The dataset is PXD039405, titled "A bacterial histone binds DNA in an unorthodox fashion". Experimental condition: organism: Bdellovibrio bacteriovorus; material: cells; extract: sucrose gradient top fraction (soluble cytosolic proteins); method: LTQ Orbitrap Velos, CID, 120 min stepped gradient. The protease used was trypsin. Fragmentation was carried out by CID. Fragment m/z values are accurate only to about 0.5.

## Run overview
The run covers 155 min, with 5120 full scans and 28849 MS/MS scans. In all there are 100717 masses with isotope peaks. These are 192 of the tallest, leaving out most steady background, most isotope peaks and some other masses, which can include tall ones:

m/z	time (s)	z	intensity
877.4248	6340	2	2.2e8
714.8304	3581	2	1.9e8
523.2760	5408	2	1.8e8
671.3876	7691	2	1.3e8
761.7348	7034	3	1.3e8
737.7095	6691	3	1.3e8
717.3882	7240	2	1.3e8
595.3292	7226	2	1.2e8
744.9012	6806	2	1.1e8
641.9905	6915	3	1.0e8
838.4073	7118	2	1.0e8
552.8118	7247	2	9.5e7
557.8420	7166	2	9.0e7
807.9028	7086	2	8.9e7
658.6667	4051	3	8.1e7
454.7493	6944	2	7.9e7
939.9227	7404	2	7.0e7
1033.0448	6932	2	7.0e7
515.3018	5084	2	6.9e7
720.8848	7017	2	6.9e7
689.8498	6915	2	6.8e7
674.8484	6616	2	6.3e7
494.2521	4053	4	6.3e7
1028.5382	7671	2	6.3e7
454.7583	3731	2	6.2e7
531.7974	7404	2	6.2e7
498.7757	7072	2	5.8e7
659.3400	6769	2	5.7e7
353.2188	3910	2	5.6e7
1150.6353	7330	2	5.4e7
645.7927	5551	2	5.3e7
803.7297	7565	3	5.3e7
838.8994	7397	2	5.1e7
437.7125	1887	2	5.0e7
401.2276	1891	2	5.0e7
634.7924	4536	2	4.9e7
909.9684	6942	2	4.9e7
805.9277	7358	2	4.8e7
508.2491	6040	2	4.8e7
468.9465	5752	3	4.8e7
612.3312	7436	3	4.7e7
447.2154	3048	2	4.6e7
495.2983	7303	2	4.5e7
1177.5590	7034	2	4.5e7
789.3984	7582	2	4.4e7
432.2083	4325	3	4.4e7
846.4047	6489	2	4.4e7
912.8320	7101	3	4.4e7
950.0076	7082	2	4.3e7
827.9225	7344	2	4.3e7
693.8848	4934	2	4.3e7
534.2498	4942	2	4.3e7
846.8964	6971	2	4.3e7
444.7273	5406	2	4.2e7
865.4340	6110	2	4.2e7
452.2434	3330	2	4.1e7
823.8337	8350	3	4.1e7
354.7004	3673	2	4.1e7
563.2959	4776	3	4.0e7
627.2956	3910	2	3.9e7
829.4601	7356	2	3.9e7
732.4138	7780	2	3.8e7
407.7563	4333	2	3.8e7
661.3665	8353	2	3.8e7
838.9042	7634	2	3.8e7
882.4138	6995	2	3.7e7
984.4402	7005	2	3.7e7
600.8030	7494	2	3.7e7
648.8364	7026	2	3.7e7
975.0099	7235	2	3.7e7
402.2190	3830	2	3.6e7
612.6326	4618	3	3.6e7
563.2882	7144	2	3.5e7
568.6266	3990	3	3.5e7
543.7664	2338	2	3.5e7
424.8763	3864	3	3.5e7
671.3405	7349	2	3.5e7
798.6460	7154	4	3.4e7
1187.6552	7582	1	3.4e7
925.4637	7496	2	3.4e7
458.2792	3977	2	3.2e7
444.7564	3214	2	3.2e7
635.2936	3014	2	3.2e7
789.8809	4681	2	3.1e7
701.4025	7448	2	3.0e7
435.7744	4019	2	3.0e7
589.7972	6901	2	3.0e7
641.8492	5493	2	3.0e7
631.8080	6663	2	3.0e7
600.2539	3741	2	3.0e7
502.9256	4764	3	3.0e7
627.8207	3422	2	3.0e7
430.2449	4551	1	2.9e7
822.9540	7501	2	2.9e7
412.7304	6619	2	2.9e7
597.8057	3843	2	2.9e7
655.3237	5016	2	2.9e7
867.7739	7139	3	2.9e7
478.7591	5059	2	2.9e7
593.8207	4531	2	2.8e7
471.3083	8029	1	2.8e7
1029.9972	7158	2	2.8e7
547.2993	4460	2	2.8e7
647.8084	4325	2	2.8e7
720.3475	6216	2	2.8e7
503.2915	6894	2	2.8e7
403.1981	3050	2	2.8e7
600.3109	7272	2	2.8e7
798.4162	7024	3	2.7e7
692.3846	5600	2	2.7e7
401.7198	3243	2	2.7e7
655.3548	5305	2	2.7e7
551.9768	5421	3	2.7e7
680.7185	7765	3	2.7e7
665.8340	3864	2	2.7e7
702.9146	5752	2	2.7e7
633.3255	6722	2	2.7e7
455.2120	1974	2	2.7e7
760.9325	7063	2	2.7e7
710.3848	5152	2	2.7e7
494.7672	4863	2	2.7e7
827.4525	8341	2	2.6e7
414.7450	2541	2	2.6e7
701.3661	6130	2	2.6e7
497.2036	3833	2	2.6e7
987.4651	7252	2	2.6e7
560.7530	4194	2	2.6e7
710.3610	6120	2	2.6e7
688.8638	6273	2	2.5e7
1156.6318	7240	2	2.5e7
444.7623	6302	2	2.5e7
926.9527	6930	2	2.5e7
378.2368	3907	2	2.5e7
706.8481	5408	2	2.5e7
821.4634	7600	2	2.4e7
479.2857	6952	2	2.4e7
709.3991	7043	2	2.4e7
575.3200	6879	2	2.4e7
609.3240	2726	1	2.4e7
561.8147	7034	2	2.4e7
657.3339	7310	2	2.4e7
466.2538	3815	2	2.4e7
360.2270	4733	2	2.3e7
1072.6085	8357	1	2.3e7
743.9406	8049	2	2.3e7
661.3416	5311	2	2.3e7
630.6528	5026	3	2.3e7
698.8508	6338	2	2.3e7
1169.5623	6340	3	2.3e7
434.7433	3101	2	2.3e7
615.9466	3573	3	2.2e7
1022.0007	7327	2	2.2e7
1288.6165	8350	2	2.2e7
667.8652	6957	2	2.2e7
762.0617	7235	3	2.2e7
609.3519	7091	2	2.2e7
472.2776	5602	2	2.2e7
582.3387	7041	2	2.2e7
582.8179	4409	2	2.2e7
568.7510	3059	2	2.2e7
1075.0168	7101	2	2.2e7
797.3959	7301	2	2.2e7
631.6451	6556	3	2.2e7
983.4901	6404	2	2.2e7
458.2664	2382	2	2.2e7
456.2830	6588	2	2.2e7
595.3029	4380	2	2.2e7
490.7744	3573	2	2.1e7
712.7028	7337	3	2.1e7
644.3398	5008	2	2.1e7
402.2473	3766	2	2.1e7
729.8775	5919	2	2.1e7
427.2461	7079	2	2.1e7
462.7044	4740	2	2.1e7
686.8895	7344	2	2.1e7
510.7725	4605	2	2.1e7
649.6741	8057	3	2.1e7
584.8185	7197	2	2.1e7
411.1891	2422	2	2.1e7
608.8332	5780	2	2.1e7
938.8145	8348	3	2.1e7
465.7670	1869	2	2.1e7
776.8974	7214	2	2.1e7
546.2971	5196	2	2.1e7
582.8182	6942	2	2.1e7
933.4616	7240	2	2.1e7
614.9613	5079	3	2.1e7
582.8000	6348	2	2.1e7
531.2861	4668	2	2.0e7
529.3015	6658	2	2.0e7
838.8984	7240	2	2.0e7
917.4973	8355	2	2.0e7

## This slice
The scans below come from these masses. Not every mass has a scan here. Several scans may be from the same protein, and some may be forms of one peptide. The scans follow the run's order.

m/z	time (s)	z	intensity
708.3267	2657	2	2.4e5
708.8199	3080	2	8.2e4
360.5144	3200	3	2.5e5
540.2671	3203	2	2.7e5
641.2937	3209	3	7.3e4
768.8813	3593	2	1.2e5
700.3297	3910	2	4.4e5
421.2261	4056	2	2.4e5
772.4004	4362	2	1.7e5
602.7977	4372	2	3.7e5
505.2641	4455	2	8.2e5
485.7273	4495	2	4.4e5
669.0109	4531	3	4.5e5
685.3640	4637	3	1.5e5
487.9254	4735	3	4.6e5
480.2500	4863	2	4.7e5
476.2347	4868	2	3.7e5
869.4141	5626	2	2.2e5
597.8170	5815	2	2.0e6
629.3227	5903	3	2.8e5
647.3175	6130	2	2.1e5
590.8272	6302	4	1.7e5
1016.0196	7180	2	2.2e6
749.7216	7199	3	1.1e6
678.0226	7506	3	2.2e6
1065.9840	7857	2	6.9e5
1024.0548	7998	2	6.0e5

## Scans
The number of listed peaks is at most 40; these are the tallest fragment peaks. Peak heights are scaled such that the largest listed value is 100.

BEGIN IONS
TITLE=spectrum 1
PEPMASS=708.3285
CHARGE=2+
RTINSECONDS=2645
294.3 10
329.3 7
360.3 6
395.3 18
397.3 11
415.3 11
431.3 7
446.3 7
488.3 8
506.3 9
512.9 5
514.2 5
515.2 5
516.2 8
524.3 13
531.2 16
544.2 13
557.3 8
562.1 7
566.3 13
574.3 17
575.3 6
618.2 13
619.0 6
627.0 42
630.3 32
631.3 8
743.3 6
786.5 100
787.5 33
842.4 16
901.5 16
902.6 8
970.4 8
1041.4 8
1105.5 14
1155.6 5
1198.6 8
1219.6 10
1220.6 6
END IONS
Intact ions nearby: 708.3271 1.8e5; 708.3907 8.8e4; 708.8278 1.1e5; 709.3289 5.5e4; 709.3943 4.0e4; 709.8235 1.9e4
Call: VPNGM(ox)DPDQVEAK, 99%
From: Oligoribonuclease (Bd1346, Q6MNB4)
Annotation: 786.5 = y7, 787.5 = y7 isotope, 630.3 = b6, 574.3 = y5, 842.4 = b8, 901.5 = y8, 1105.5 = y10, 294.3 = b3-NH3, 1219.6 = y11, 1198.6 = b11, 902.6 = y8 isotope, 970.4 = b9, 1041.4 = a10, 557.3 = y5-NH3, 631.3 = b6 isotope, 329.3 = y3-H2O, 446.3 = y4, 1220.6 = y11 isotope, 575.3 = y5 isotope, 515.2 = b5

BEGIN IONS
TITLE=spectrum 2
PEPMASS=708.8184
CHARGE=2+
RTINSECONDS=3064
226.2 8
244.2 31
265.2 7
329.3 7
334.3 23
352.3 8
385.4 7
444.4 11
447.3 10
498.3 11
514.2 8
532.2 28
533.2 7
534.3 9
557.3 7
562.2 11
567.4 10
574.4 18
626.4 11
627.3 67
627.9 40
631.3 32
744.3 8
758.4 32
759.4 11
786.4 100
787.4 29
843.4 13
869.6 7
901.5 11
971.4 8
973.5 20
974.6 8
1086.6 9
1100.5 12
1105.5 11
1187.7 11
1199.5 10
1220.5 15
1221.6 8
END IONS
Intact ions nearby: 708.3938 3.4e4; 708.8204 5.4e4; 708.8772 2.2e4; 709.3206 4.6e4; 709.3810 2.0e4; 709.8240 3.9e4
Relative to scan 1, the neutral mass is about 0.98 Da heavier. Shared peaks include scan 1's y5, y7, y8 and y10.
Call: VPN(deam)GM(ox)DPDQVEAK, 98%
From: Oligoribonuclease (Bd1346, Q6MNB4)
Annotation: 786.4 = y7, 631.3 = b6, 787.4 = y7 isotope, 574.4 = y5, 1220.5 = y11, 843.4 = b8, 1105.5 = y10, 498.3 = b5-H2O, 901.5 = y8, 1199.5 = b11, 352.3 = b4-NH3, 1221.6 = y11 isotope, 971.4 = b9, 329.3 = y3-H2O, 557.3 = y5-NH3

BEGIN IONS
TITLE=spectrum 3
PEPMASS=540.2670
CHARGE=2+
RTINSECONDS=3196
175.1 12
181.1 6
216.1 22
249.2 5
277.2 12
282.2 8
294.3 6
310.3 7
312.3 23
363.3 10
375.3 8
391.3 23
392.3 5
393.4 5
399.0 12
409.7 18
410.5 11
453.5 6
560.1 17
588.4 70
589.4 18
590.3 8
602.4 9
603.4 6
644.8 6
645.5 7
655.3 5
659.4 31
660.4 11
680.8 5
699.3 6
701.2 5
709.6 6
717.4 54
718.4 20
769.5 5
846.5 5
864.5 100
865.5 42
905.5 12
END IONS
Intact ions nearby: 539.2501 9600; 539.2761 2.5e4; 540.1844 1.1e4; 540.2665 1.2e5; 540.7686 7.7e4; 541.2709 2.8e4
Call: SQFEYIHR, 99%
From: Phosphoglycerate dehydrogenase (serA, Q6MN05)
Annotation: 864.5 = y6, 588.4 = y4, 717.4 = y5, 865.5 = y6 isotope, 312.3 = y2, 216.1 = b2, 718.4 = y5 isotope, 589.4 = y4 isotope, 175.1 = y1, 905.5 = b7, 363.3 = b3, 294.3 = y2-H2O, 655.3 = b5, 846.5 = y6-H2O

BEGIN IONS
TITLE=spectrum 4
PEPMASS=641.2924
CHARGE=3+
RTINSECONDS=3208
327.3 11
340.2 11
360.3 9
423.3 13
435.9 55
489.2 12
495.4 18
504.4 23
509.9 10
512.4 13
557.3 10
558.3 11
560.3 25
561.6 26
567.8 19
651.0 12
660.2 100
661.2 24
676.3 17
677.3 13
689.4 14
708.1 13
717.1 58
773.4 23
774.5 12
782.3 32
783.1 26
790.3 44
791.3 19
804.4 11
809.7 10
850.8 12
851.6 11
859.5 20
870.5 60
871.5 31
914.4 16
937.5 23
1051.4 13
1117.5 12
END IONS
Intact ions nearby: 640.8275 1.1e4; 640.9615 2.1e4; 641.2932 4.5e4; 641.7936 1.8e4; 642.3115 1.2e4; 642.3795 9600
Call: none found

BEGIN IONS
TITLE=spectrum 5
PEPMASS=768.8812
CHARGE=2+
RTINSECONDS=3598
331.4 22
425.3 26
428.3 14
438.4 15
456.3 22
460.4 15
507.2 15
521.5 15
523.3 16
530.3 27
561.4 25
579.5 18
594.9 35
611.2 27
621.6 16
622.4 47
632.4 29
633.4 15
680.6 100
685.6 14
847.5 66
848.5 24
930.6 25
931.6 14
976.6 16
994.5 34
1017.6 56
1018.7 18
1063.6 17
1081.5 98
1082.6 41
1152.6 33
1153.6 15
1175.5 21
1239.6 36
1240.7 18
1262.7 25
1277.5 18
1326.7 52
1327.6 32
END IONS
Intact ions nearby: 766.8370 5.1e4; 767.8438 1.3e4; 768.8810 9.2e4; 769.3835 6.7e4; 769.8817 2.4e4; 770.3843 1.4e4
Call: LPSSASM(ox)TNATEAIK, 99%
From: Adventurous gliding motility protein S (aglS, Q6MMZ0)
Annotation: 1081.5 = y10, 847.5 = y8, 1326.7 = y13, 1082.6 = y10 isotope, 1239.6 = y12, 994.5 = y9, 1152.6 = y11, 1327.6 = y13 isotope, 632.4 = y6, 561.4 = y5, 848.5 = y8 isotope, 456.3 = b5, 331.4 = y3, 1240.7 = y12 isotope, 1277.5 = b13, 1063.6 = y10-H2O, 976.6 = b10 or y9-H2O, 438.4 = b5-H2O, 1153.6 = y11 isotope, 460.4 = y4, 633.4 = y6 isotope, 428.3 = a5

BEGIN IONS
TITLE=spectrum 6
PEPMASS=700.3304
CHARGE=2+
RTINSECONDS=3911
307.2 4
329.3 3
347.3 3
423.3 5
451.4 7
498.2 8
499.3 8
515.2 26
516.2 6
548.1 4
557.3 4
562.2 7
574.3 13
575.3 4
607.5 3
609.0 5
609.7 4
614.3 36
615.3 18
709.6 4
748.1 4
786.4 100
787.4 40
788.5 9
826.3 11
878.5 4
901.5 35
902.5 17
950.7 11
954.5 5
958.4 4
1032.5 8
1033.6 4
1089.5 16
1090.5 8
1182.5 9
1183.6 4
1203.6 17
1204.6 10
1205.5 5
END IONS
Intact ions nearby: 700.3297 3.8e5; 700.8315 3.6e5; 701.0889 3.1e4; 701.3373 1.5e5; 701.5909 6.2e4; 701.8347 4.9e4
Relative to scan 1, the neutral mass is about 16.00 Da lighter. Shared peaks include that scan's y5, y7 and y8. Shifted by that mass: scan 1's b5 to 499.3, b6 to 614.3, b8 to 826.3, b9 to 954.5, b11 to 1182.5.
Call: VPNGMDPDQVEAK, 99%
From: Oligoribonuclease (Bd1346, Q6MNB4)
Annotation: 786.4 = y7, 787.4 = y7 isotope, 614.3 = b6, 901.5 = y8, 615.3 = b6 isotope, 1203.6 = y11, 902.5 = y8 isotope, 1089.5 = y10, 574.3 = y5, 826.3 = b8, 1204.6 = y11 isotope, 1182.5 = b11, 1032.5 = y9, 499.3 = b5, 1090.5 = y10 isotope, 451.4 = y8^2+, 954.5 = b9, 1183.6 = b11 isotope, 557.3 = y5-NH3, 1033.6 = y9 isotope, 575.3 = y5 isotope, 347.3 = y3, 329.3 = y3-H2O

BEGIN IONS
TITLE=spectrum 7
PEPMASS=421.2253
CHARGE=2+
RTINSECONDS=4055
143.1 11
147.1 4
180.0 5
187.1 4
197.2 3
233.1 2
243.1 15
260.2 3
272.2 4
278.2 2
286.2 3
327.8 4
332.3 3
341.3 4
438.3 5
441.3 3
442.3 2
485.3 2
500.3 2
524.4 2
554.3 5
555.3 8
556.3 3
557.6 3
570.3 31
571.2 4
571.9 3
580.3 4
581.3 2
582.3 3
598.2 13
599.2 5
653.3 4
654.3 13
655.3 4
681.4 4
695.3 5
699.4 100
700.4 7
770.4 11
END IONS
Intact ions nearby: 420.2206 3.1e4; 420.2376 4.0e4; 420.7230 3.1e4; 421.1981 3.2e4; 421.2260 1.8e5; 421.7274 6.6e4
Call: AAEYFIK, 99%
From: Uncharacterized protein (Bd3850, Q6MGS2)
Annotation: 699.4 = y5, 570.3 = y4, 243.1 = y2-NH3, 770.4 = y6, 143.1 = b2, 700.4 = y5 isotope, 695.3 = b6, 681.4 = y5-H2O, 147.1 = y1, 272.2 = b3, 571.2 = y4 isotope, 582.3 = b5, 260.2 = y2

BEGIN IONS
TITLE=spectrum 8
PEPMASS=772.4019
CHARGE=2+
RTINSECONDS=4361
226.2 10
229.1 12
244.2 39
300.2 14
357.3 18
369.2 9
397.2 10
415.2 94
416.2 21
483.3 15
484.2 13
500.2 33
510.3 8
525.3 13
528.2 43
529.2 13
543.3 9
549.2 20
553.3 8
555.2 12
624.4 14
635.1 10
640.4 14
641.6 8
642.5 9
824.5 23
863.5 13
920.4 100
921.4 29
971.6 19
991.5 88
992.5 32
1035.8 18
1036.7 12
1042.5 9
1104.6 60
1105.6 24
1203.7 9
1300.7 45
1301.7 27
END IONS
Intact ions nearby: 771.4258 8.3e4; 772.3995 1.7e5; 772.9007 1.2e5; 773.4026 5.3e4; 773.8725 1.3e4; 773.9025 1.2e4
Call: DKPVLAGNSIMQDR, 99%
From: Oligoribonuclease (Bd1346, Q6MNB4)
Annotation: 920.4 = y8, 991.5 = y9, 1104.6 = y10, 1300.7 = y12, 244.2 = b2, 992.5 = y9 isotope, 921.4 = y8 isotope, 1301.7 = y12 isotope, 1105.6 = y10 isotope, 549.2 = y4, 624.4 = b6, 525.3 = a5, 863.5 = y7, 226.2 = b2-H2O, 1203.7 = y11, 553.3 = b5

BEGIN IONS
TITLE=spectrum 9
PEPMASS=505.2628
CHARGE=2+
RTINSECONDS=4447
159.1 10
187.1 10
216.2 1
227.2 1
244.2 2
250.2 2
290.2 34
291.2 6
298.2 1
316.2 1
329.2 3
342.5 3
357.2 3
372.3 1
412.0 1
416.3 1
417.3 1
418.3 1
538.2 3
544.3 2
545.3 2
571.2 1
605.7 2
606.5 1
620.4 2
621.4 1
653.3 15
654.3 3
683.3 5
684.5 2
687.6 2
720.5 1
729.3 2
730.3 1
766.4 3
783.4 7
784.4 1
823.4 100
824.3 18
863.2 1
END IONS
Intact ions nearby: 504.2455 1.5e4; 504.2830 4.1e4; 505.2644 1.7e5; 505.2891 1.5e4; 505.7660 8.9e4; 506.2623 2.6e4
Call: SVGLDVYEK, 99%
From: Phosphoglycerate dehydrogenase (serA, Q6MN05)
Annotation: 823.4 = y7, 824.3 = y7 isotope, 653.3 = y5, 159.1 = a2, 187.1 = b2, 329.2 = a4, 766.4 = y6, 538.2 = y4, 654.3 = y5 isotope, 357.2 = b4, 244.2 = b3

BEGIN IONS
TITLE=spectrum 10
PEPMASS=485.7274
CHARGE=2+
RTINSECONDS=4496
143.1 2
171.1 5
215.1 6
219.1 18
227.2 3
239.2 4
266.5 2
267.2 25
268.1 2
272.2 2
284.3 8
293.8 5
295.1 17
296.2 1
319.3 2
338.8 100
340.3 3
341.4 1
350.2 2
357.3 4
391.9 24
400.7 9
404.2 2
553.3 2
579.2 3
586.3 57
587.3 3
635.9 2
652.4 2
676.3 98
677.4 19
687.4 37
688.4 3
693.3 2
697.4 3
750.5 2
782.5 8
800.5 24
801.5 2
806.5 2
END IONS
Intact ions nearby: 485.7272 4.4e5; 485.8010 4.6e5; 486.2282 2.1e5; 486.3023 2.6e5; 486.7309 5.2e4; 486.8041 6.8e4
Call: YMPEFAGR, 85%
From: Oligoribonuclease (Bd1346, Q6MNB4)
Annotation: 338.8 = y6^2+, 676.3 = y6, 267.2 = a2, 391.9 = b3, 677.4 = y6 isotope, 295.1 = b2, 215.1 = y2-NH3, 579.2 = y5

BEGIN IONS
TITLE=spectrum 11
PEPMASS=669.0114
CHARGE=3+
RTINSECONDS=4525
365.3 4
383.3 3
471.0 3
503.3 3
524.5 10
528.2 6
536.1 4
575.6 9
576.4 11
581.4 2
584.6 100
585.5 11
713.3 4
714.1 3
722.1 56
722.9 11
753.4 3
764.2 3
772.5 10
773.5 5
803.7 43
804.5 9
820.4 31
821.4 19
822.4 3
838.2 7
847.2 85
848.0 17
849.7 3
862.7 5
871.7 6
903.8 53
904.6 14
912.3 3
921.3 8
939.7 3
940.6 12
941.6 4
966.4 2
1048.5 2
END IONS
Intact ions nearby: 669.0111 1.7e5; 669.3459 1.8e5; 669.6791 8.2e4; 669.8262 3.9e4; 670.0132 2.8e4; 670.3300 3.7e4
Call: QAISYC(cam)DARPAPLTNTVK, 99%
From: Adventurous gliding motility protein R (B9G79_14325, A0A1Z3NDL7)
Annotation: 584.6 = y11^2+, 847.2 = y15^2+, 722.1 = y13^2+ or b13^2+, 903.8 = y16^2+, 803.7 = y14^2+, 820.4 = b7-H2O, 821.4 = b7-H2O isotope, 940.6 = y9, 524.5 = b9-H2O^2+, 772.5 = y7, 575.6 = y11-H2O^2+, 838.2 = b7, 773.5 = y7 isotope, 941.6 = y9 isotope, 471.0 = y9^2+

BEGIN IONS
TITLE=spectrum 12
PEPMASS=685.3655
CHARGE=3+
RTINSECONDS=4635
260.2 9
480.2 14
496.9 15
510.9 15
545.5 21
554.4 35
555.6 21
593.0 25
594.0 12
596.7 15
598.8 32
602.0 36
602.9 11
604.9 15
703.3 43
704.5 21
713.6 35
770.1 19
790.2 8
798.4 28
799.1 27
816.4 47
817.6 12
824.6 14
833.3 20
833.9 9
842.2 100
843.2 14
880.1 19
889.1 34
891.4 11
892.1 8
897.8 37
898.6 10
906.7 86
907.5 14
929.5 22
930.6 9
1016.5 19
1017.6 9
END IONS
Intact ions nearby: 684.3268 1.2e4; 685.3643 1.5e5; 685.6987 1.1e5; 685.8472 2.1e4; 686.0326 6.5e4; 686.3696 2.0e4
Call: GLAM(ox)SGFGPVTQIYIGGKNK, 55%
From: Colanic acid biosynthesis protein WcaM (AU473_12185, A0AAN1AJY5, Escherichia coli), if the peptide is right
Annotation: 906.7 = y17^2+, 816.4 = b9-H2O, 897.8 = b18^2+, 833.3 = b17^2+ or y16^2+, 1016.5 = b11-H2O, 510.9 = y9^2+, 824.6 = b17-H2O^2+ or y16-H2O^2+, 1017.6 = b11-H2O isotope, 790.2 = y15^2+

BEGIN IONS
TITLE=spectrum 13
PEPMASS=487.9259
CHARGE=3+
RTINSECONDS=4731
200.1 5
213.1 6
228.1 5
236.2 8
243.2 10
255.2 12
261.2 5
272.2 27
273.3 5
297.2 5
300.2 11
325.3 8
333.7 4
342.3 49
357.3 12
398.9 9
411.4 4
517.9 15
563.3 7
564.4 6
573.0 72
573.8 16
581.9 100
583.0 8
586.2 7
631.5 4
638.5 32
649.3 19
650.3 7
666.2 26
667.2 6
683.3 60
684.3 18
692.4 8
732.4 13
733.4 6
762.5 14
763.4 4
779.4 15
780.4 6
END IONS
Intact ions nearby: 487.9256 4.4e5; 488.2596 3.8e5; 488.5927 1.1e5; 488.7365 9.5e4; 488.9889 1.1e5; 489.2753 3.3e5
Call: WIQTHIPDPAQR, 99%
From: ATP-dependent protease La domain protein (lon, Q6ML08)
Annotation: 581.9 = y10^2+, 683.3 = y6, 342.3 = y6^2+, 638.5 = y11^2+, 272.2 = a2, 666.2 = b5, 649.3 = b5-NH3, 684.3 = y6 isotope, 517.9 = y9^2+, 779.4 = b6, 300.2 = b2, 398.9 = y7^2+, 236.2 = y4^2+, 586.2 = y5, 650.3 = b5-NH3 isotope, 667.2 = b5 isotope, 780.4 = b6 isotope

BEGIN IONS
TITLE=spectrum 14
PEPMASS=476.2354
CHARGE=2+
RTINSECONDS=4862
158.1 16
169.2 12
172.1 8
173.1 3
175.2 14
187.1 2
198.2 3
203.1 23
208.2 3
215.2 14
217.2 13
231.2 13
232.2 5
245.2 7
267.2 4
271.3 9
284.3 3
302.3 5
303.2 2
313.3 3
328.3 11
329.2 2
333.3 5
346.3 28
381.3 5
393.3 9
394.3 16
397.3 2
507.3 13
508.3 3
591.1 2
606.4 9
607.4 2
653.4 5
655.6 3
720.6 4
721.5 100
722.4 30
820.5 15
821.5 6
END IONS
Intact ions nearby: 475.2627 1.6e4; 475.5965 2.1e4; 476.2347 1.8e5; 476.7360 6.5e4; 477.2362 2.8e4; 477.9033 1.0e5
Call: MVDVSSWK, 98%
From: Oligoribonuclease (Bd1346, Q6MNB4)
Annotation: 721.5 = y6, 722.4 = y6 isotope, 346.3 = b3, 203.1 = a2, 820.5 = y7, 231.2 = b2, 507.3 = y4, 328.3 = b3-H2O, 606.4 = y5, 821.5 = y7 isotope, 333.3 = y2, 508.3 = y4 isotope, 607.4 = y5 isotope

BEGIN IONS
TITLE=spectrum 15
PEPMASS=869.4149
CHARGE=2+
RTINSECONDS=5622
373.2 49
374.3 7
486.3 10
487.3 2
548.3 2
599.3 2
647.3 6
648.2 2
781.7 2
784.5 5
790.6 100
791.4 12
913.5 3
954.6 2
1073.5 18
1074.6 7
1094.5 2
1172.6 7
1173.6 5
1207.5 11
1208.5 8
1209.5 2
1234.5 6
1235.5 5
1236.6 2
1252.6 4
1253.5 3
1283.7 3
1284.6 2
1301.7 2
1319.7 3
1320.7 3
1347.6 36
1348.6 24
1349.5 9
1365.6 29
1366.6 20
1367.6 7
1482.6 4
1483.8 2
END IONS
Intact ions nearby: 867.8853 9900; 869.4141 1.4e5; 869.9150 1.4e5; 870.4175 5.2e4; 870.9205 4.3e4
Call: GTPYM(ox)VC(cam)EGQIIPEK, 99%
From: ATP-dependent protease La domain protein (lon, Q6ML08)
Annotation: 790.6 = y13^2+, 373.2 = y3, 1347.6 = b12-H2O, 1365.6 = b12, 1366.6 = b12 isotope, 1073.5 = y9, 486.3 = y4, 1172.6 = y10, 1074.6 = y9 isotope, 374.3 = y3 isotope, 647.3 = b6-H2O, 1234.5 = b11-H2O, 784.5 = y7, 1173.6 = y10 isotope, 1252.6 = b11, 1482.6 = y12, 1319.7 = y11, 1320.7 = y11 isotope, 1253.5 = b11 isotope, 913.5 = y8, 1483.8 = y12 isotope, 599.3 = y5, 487.3 = y4 isotope, 548.3 = b5-H2O, 1301.7 = y11-H2O

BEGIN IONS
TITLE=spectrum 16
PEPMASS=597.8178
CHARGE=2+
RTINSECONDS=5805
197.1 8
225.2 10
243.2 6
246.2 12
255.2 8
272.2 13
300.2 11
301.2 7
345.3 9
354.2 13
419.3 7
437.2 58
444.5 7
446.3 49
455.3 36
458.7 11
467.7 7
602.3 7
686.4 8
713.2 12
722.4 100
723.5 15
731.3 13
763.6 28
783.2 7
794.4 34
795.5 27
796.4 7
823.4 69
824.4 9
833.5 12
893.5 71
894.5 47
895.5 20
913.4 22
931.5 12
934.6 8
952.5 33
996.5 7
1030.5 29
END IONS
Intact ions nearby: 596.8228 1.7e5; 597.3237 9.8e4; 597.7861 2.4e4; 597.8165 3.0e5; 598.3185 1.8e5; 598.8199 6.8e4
Call: ELETFETVVK, 98%
From: Oligoribonuclease (Bd1346, Q6MNB4)
Annotation: 722.4 = y6, 823.4 = y7, 446.3 = y4, 455.3 = b4-H2O, 952.5 = y8, 1030.5 = b9-H2O, 723.5 = y6 isotope, 731.3 = b6-H2O, 354.2 = b3-H2O, 246.2 = y2, 931.5 = b8-H2O, 225.2 = b2-H2O, 824.4 = y7 isotope, 345.3 = y3, 934.6 = y8-H2O, 467.7 = y8-H2O^2+, 602.3 = b5-H2O, 243.2 = b2

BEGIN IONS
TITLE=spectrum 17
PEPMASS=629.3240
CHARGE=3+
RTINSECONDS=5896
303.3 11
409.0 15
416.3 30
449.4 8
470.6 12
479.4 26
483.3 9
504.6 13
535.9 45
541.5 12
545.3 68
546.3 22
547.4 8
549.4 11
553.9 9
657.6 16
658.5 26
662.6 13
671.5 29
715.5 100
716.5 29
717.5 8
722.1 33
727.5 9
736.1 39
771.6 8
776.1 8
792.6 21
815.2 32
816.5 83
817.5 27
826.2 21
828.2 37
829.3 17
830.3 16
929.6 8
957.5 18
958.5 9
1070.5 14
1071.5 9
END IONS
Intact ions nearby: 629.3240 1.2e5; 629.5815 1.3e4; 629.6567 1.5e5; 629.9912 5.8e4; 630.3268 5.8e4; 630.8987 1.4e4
Call: AGEWNRDQITGIELAGR, 99%
From: Phosphoglycerate dehydrogenase (serA, Q6MN05)
Annotation: 715.5 = y7, 816.5 = y8, 545.3 = y5, 535.9 = b9^2+, 736.1 = b13^2+, 828.2 = b15^2+, 722.1 = y13^2+, 815.2 = y14^2+, 416.3 = y4, 716.5 = y7 isotope, 671.5 = b12^2+, 817.5 = y8 isotope, 479.4 = b8^2+, 658.5 = y6, 546.3 = y5 isotope, 792.6 = b14^2+, 957.5 = b8, 409.0 = y8^2+, 1070.5 = b9, 662.6 = b12-H2O^2+, 303.3 = y3, 1071.5 = b9 isotope, 958.5 = b8 isotope, 929.6 = y9

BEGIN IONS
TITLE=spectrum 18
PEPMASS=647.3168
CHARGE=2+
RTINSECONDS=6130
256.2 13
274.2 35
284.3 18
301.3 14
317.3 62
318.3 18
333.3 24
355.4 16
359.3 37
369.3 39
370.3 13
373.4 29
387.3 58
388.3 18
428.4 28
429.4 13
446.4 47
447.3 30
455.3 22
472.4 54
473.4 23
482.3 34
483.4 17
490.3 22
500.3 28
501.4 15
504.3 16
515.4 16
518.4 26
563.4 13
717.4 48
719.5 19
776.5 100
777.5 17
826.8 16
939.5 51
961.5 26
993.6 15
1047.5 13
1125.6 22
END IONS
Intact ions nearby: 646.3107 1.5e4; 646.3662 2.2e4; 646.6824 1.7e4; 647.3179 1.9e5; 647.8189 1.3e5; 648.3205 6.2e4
Call: APWYGAAPFKGE, 99%
From: Phosphoglycerate dehydrogenase (serA, Q6MN05)
Annotation: 776.5 = y8, 939.5 = y9, 717.4 = b7, 500.3 = b4-H2O, 961.5 = b9, 518.4 = b4, 333.3 = y3, 490.3 = a4, 1125.6 = y10, 719.5 = y7, 777.5 = y8 isotope, 355.4 = b3, 563.4 = y10^2+

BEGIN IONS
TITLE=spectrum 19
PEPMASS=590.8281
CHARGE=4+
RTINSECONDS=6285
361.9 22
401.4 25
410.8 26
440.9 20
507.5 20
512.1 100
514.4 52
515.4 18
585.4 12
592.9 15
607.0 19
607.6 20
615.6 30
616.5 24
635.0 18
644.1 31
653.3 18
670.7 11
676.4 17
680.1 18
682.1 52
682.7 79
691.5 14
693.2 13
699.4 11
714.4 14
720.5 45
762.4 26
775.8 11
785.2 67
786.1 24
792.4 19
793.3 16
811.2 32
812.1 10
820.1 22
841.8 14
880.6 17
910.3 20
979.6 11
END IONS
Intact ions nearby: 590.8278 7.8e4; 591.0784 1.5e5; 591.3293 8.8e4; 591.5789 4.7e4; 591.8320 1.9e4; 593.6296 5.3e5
Call: SDNPQHLPLEHLVSAHALIIR, 99%
From: Phosphoglycerate dehydrogenase (serA, Q6MN05)
Annotation: 785.2 = y14^2+, 682.1 = y18^3+, 514.4 = y4, 720.5 = y19^3+, 811.2 = b15-H2O^2+, 615.6 = y11^2+, 410.8 = y11^3+, 401.4 = y3, 820.1 = b15^2+, 361.9 = y6^2+, 910.3 = y16^2+, 440.9 = y8^2+, 792.4 = b7, 515.4 = y4 isotope, 635.0 = b11^2+, 680.1 = y12^2+, 880.6 = y8, 592.9 = b16^3+, 691.5 = b12^2+, 841.8 = y15^2+, 585.4 = y5, 979.6 = y9

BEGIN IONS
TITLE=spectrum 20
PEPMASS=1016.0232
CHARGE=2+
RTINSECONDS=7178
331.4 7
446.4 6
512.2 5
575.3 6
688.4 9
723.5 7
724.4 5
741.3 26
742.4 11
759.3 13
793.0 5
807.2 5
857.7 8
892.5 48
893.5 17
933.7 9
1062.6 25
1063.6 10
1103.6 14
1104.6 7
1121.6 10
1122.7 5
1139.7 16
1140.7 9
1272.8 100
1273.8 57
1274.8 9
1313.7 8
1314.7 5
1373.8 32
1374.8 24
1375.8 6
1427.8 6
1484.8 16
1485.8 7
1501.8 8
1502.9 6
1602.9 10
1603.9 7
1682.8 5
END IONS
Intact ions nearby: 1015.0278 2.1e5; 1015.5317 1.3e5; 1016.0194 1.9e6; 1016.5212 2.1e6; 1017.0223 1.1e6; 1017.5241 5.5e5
Call: EAVETQTPIAVGFIEDPSK, 99%
From: ATP-dependent protease La domain protein (lon, Q6ML08)
Annotation: 1272.8 = y12, 1273.8 = y12 isotope, 892.5 = y8, 1373.8 = y13, 741.3 = b7-H2O, 1062.6 = y10, 1374.8 = y13 isotope, 893.5 = y8 isotope, 1139.7 = b11, 1484.8 = y14-NH3, 759.3 = b7, 1602.9 = y15, 1121.6 = b11-H2O, 1063.6 = y10 isotope, 1140.7 = b11 isotope, 688.4 = y6, 857.7 = y16-H2O^2+, 1501.8 = y14, 1603.9 = y15 isotope, 1485.8 = y14-NH3 isotope, 331.4 = y3, 575.3 = y5, 446.4 = y4, 1502.9 = y14 isotope, 512.2 = b5-H2O, 793.0 = y15-H2O^2+, 1682.8 = b16-H2O

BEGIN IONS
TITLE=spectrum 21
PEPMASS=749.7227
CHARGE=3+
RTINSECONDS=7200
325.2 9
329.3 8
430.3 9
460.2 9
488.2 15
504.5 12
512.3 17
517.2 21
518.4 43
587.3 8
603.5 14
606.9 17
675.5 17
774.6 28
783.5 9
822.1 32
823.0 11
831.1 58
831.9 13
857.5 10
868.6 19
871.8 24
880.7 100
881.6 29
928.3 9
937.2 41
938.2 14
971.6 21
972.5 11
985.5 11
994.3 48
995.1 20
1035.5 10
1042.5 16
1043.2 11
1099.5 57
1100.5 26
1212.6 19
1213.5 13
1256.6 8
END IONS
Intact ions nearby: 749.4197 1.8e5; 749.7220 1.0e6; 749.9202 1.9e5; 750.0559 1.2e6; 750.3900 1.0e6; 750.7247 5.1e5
Call: YPNLVLTPHIGANTEDAFFK, 99%
From: Phosphoglycerate dehydrogenase (serA, Q6MN05)
Annotation: 880.7 = y16^2+, 831.1 = y15^2+, 1099.5 = y10, 994.3 = y18^2+, 518.4 = b9^2+, 937.2 = y17^2+, 822.1 = y15-H2O^2+, 774.6 = y14^2+, 1100.5 = y10 isotope, 971.6 = y8, 1212.6 = y11, 868.6 = b16^2+, 606.9 = y11^2+, 512.3 = y4, 675.5 = y12^2+, 1042.5 = y9, 488.2 = b4, 603.5 = b11^2+, 1213.5 = y11 isotope, 972.5 = y8 isotope, 1035.5 = b9, 857.5 = y7, 783.5 = b7-H2O, 587.3 = b5

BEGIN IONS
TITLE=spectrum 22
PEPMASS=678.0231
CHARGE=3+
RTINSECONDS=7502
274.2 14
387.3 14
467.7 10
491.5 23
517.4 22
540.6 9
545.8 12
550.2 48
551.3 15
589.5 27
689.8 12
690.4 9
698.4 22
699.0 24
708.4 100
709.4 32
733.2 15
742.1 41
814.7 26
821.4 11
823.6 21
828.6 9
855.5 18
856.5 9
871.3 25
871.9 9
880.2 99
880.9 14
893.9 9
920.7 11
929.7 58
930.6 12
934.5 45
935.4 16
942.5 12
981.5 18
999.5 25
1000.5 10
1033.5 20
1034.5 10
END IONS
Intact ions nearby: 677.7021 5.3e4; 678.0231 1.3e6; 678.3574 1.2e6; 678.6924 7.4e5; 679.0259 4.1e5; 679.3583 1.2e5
Call: NLTHPEEIVGSFASYLVR, 99%
From: ATP-dependent protease La domain protein (lon, Q6ML08)
Annotation: 708.4 = y6, 880.2 = b16^2+, 929.7 = b17^2+, 550.2 = y4 or y10^2+, 934.5 = b8, 742.1 = b14^2+, 709.4 = y6 isotope, 589.5 = b11^2+, 999.5 = y9, 491.5 = y9-H2O^2+, 517.4 = b9^2+, 698.4 = b13^2+, 823.6 = b15^2+, 1033.5 = b9, 855.5 = y7, 981.5 = y9-H2O, 935.4 = b8 isotope, 387.3 = y3, 274.2 = y2, 545.8 = b10^2+, 942.5 = y8, 821.4 = b7, 1000.5 = y9 isotope, 467.7 = b8^2+, 1034.5 = b9 isotope, 893.9 = y16-H2O^2+, 856.5 = y7 isotope, 690.4 = y6-H2O

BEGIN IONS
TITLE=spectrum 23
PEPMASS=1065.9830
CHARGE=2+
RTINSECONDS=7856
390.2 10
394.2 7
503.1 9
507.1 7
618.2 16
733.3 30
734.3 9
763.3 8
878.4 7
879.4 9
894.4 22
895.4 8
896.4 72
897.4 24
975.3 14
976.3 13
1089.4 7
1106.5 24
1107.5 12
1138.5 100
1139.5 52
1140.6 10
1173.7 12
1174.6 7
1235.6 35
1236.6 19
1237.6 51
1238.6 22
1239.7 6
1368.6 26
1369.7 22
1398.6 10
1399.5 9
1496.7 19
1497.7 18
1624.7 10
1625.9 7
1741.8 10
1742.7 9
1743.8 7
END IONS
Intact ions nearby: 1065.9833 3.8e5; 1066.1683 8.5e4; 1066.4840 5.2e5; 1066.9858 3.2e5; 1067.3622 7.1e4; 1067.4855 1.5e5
Call: DYDLQQMVLEYDDINEK, 98%
From: ATP-dependent protease La domain protein (lon, Q6ML08)
Annotation: 1138.5 = y9, 896.4 = y7, 1139.5 = y9 isotope, 1237.6 = y10, 1235.6 = b10, 733.3 = y6, 1368.6 = y11, 1106.5 = b9, 897.4 = y7 isotope, 1238.6 = y10 isotope, 894.4 = b7, 1369.7 = y11 isotope, 1496.7 = y12, 1236.6 = b10 isotope, 1497.7 = y12 isotope, 618.2 = b5-NH3 or y5, 975.3 = b8-H2O, 1107.5 = b9 isotope, 1741.8 = b14, 390.2 = y3, 1398.6 = b11, 1624.7 = y13, 1742.7 = b14 isotope, 503.1 = y4, 879.4 = y7-NH3, 734.3 = y6 isotope, 1399.5 = b11 isotope, 895.4 = b7 isotope, 763.3 = b6, 878.4 = y7-H2O, 1089.4 = b9-NH3, 394.2 = b3, 507.1 = b4

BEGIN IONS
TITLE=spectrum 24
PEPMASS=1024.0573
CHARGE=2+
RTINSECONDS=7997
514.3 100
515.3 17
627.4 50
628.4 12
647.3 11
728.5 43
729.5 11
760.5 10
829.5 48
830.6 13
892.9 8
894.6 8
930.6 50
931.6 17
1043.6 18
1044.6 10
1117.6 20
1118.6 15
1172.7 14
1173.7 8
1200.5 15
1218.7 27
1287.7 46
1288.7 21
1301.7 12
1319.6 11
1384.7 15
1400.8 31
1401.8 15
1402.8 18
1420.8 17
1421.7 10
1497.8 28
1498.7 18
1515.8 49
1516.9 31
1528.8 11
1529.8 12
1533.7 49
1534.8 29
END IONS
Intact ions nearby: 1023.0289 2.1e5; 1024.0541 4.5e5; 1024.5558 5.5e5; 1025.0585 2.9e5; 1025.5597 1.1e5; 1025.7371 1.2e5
Call: YLELQIDELTTTLPELR, 99%
From: Corrinoid adenosyltransferase (Bd1602, Q6MMM3)
Annotation: 514.3 = y4, 627.4 = y5, 930.6 = y8, 1515.8 = b13-H2O, 1533.7 = b13, 829.5 = y7, 1287.7 = y11, 728.5 = y6, 1516.9 = b13-H2O isotope, 1400.8 = y12, 1534.8 = b13 isotope, 1218.7 = b10, 1288.7 = y11 isotope, 1117.6 = b9, 1402.8 = b12-H2O, 1043.6 = y9, 1420.8 = b12, 515.3 = y4 isotope, 931.6 = y8 isotope, 1401.8 = y12 isotope, 1118.6 = b9 isotope, 1172.7 = y10, 830.6 = y7 isotope, 628.4 = y5 isotope, 1529.8 = y13 isotope, 1301.7 = b11-H2O, 1319.6 = b11, 729.5 = y6 isotope, 1528.8 = y13, 647.3 = b5, 1044.6 = y9 isotope, 760.5 = b6, 1421.7 = b12 isotope, 1173.7 = y10 isotope

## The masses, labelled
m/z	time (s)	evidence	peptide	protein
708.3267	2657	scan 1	VPNGM(ox)DPDQVEAK	Oligoribonuclease (Q6MNB4)
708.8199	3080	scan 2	VPN(deam)GM(ox)DPDQVEAK	Oligoribonuclease (Q6MNB4)
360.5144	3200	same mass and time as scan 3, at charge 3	SQFEYIHR	serA
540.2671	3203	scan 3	SQFEYIHR	serA
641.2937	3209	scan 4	no label	-
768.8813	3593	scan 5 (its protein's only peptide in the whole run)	LPSSASM(ox)TNATEAIK	aglS (rests on one peptide)
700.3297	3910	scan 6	VPNGMDPDQVEAK	Oligoribonuclease (Q6MNB4)
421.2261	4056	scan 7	AAEYFIK	Uncharacterized protein (Q6MGS2)
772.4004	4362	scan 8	DKPVLAGNSIMQDR	Oligoribonuclease (Q6MNB4)
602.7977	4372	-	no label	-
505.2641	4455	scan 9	SVGLDVYEK	serA
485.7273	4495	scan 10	YMPEFAGR	Oligoribonuclease (Q6MNB4)
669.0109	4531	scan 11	QAISYC(cam)DARPAPLTNTVK	Adventurous gliding motility protein R (A0A1Z3NDL7)
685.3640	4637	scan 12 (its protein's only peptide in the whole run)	GLAM(ox)SGFGPVTQIYIGGKNK (uncertain)	Colanic acid biosynthesis protein WcaM (A0AAN1AJY5), if the peptide is right (rests on one peptide)
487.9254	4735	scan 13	WIQTHIPDPAQR	lon
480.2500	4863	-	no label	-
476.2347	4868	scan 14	MVDVSSWK	Oligoribonuclease (Q6MNB4)
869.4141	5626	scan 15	GTPYM(ox)VC(cam)EGQIIPEK	lon
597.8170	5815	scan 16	ELETFETVVK	Oligoribonuclease (Q6MNB4)
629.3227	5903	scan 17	AGEWNRDQITGIELAGR	serA
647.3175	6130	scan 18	APWYGAAPFKGE	serA
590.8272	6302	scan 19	SDNPQHLPLEHLVSAHALIIR	serA
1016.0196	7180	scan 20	EAVETQTPIAVGFIEDPSK	lon
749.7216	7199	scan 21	YPNLVLTPHIGANTEDAFFK	serA
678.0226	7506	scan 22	NLTHPEEIVGSFASYLVR	lon
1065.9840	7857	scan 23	DYDLQQMVLEYDDINEK	lon
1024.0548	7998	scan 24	YLELQIDELTTTLPELR	Corrinoid adenosyltransferase (Q6MMM3)

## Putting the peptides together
- Scans 1, 2, 6, 8, 10, 14 and 16: 5 peptides of Oligoribonuclease (Bd1346, Q6MNB4). These scans cover residues 35-44, 70-82, 96-109, 115-122 and 127-134 of its 175 residues.
- Scans 3, 9, 17, 18, 19 and 21: 6 peptides of Phosphoglycerate dehydrogenase (serA, Q6MN05). These scans cover residues 30-50, 126-142, 216-223, 252-260, 272-291 and 317-328 of its 328 residues.
- Scans 13, 15, 20, 22 and 23: 5 peptides of ATP-dependent protease La domain protein (lon, Q6ML08). These scans cover residues 34-52, 104-118, 139-150 and 156-190 of its 205 residues.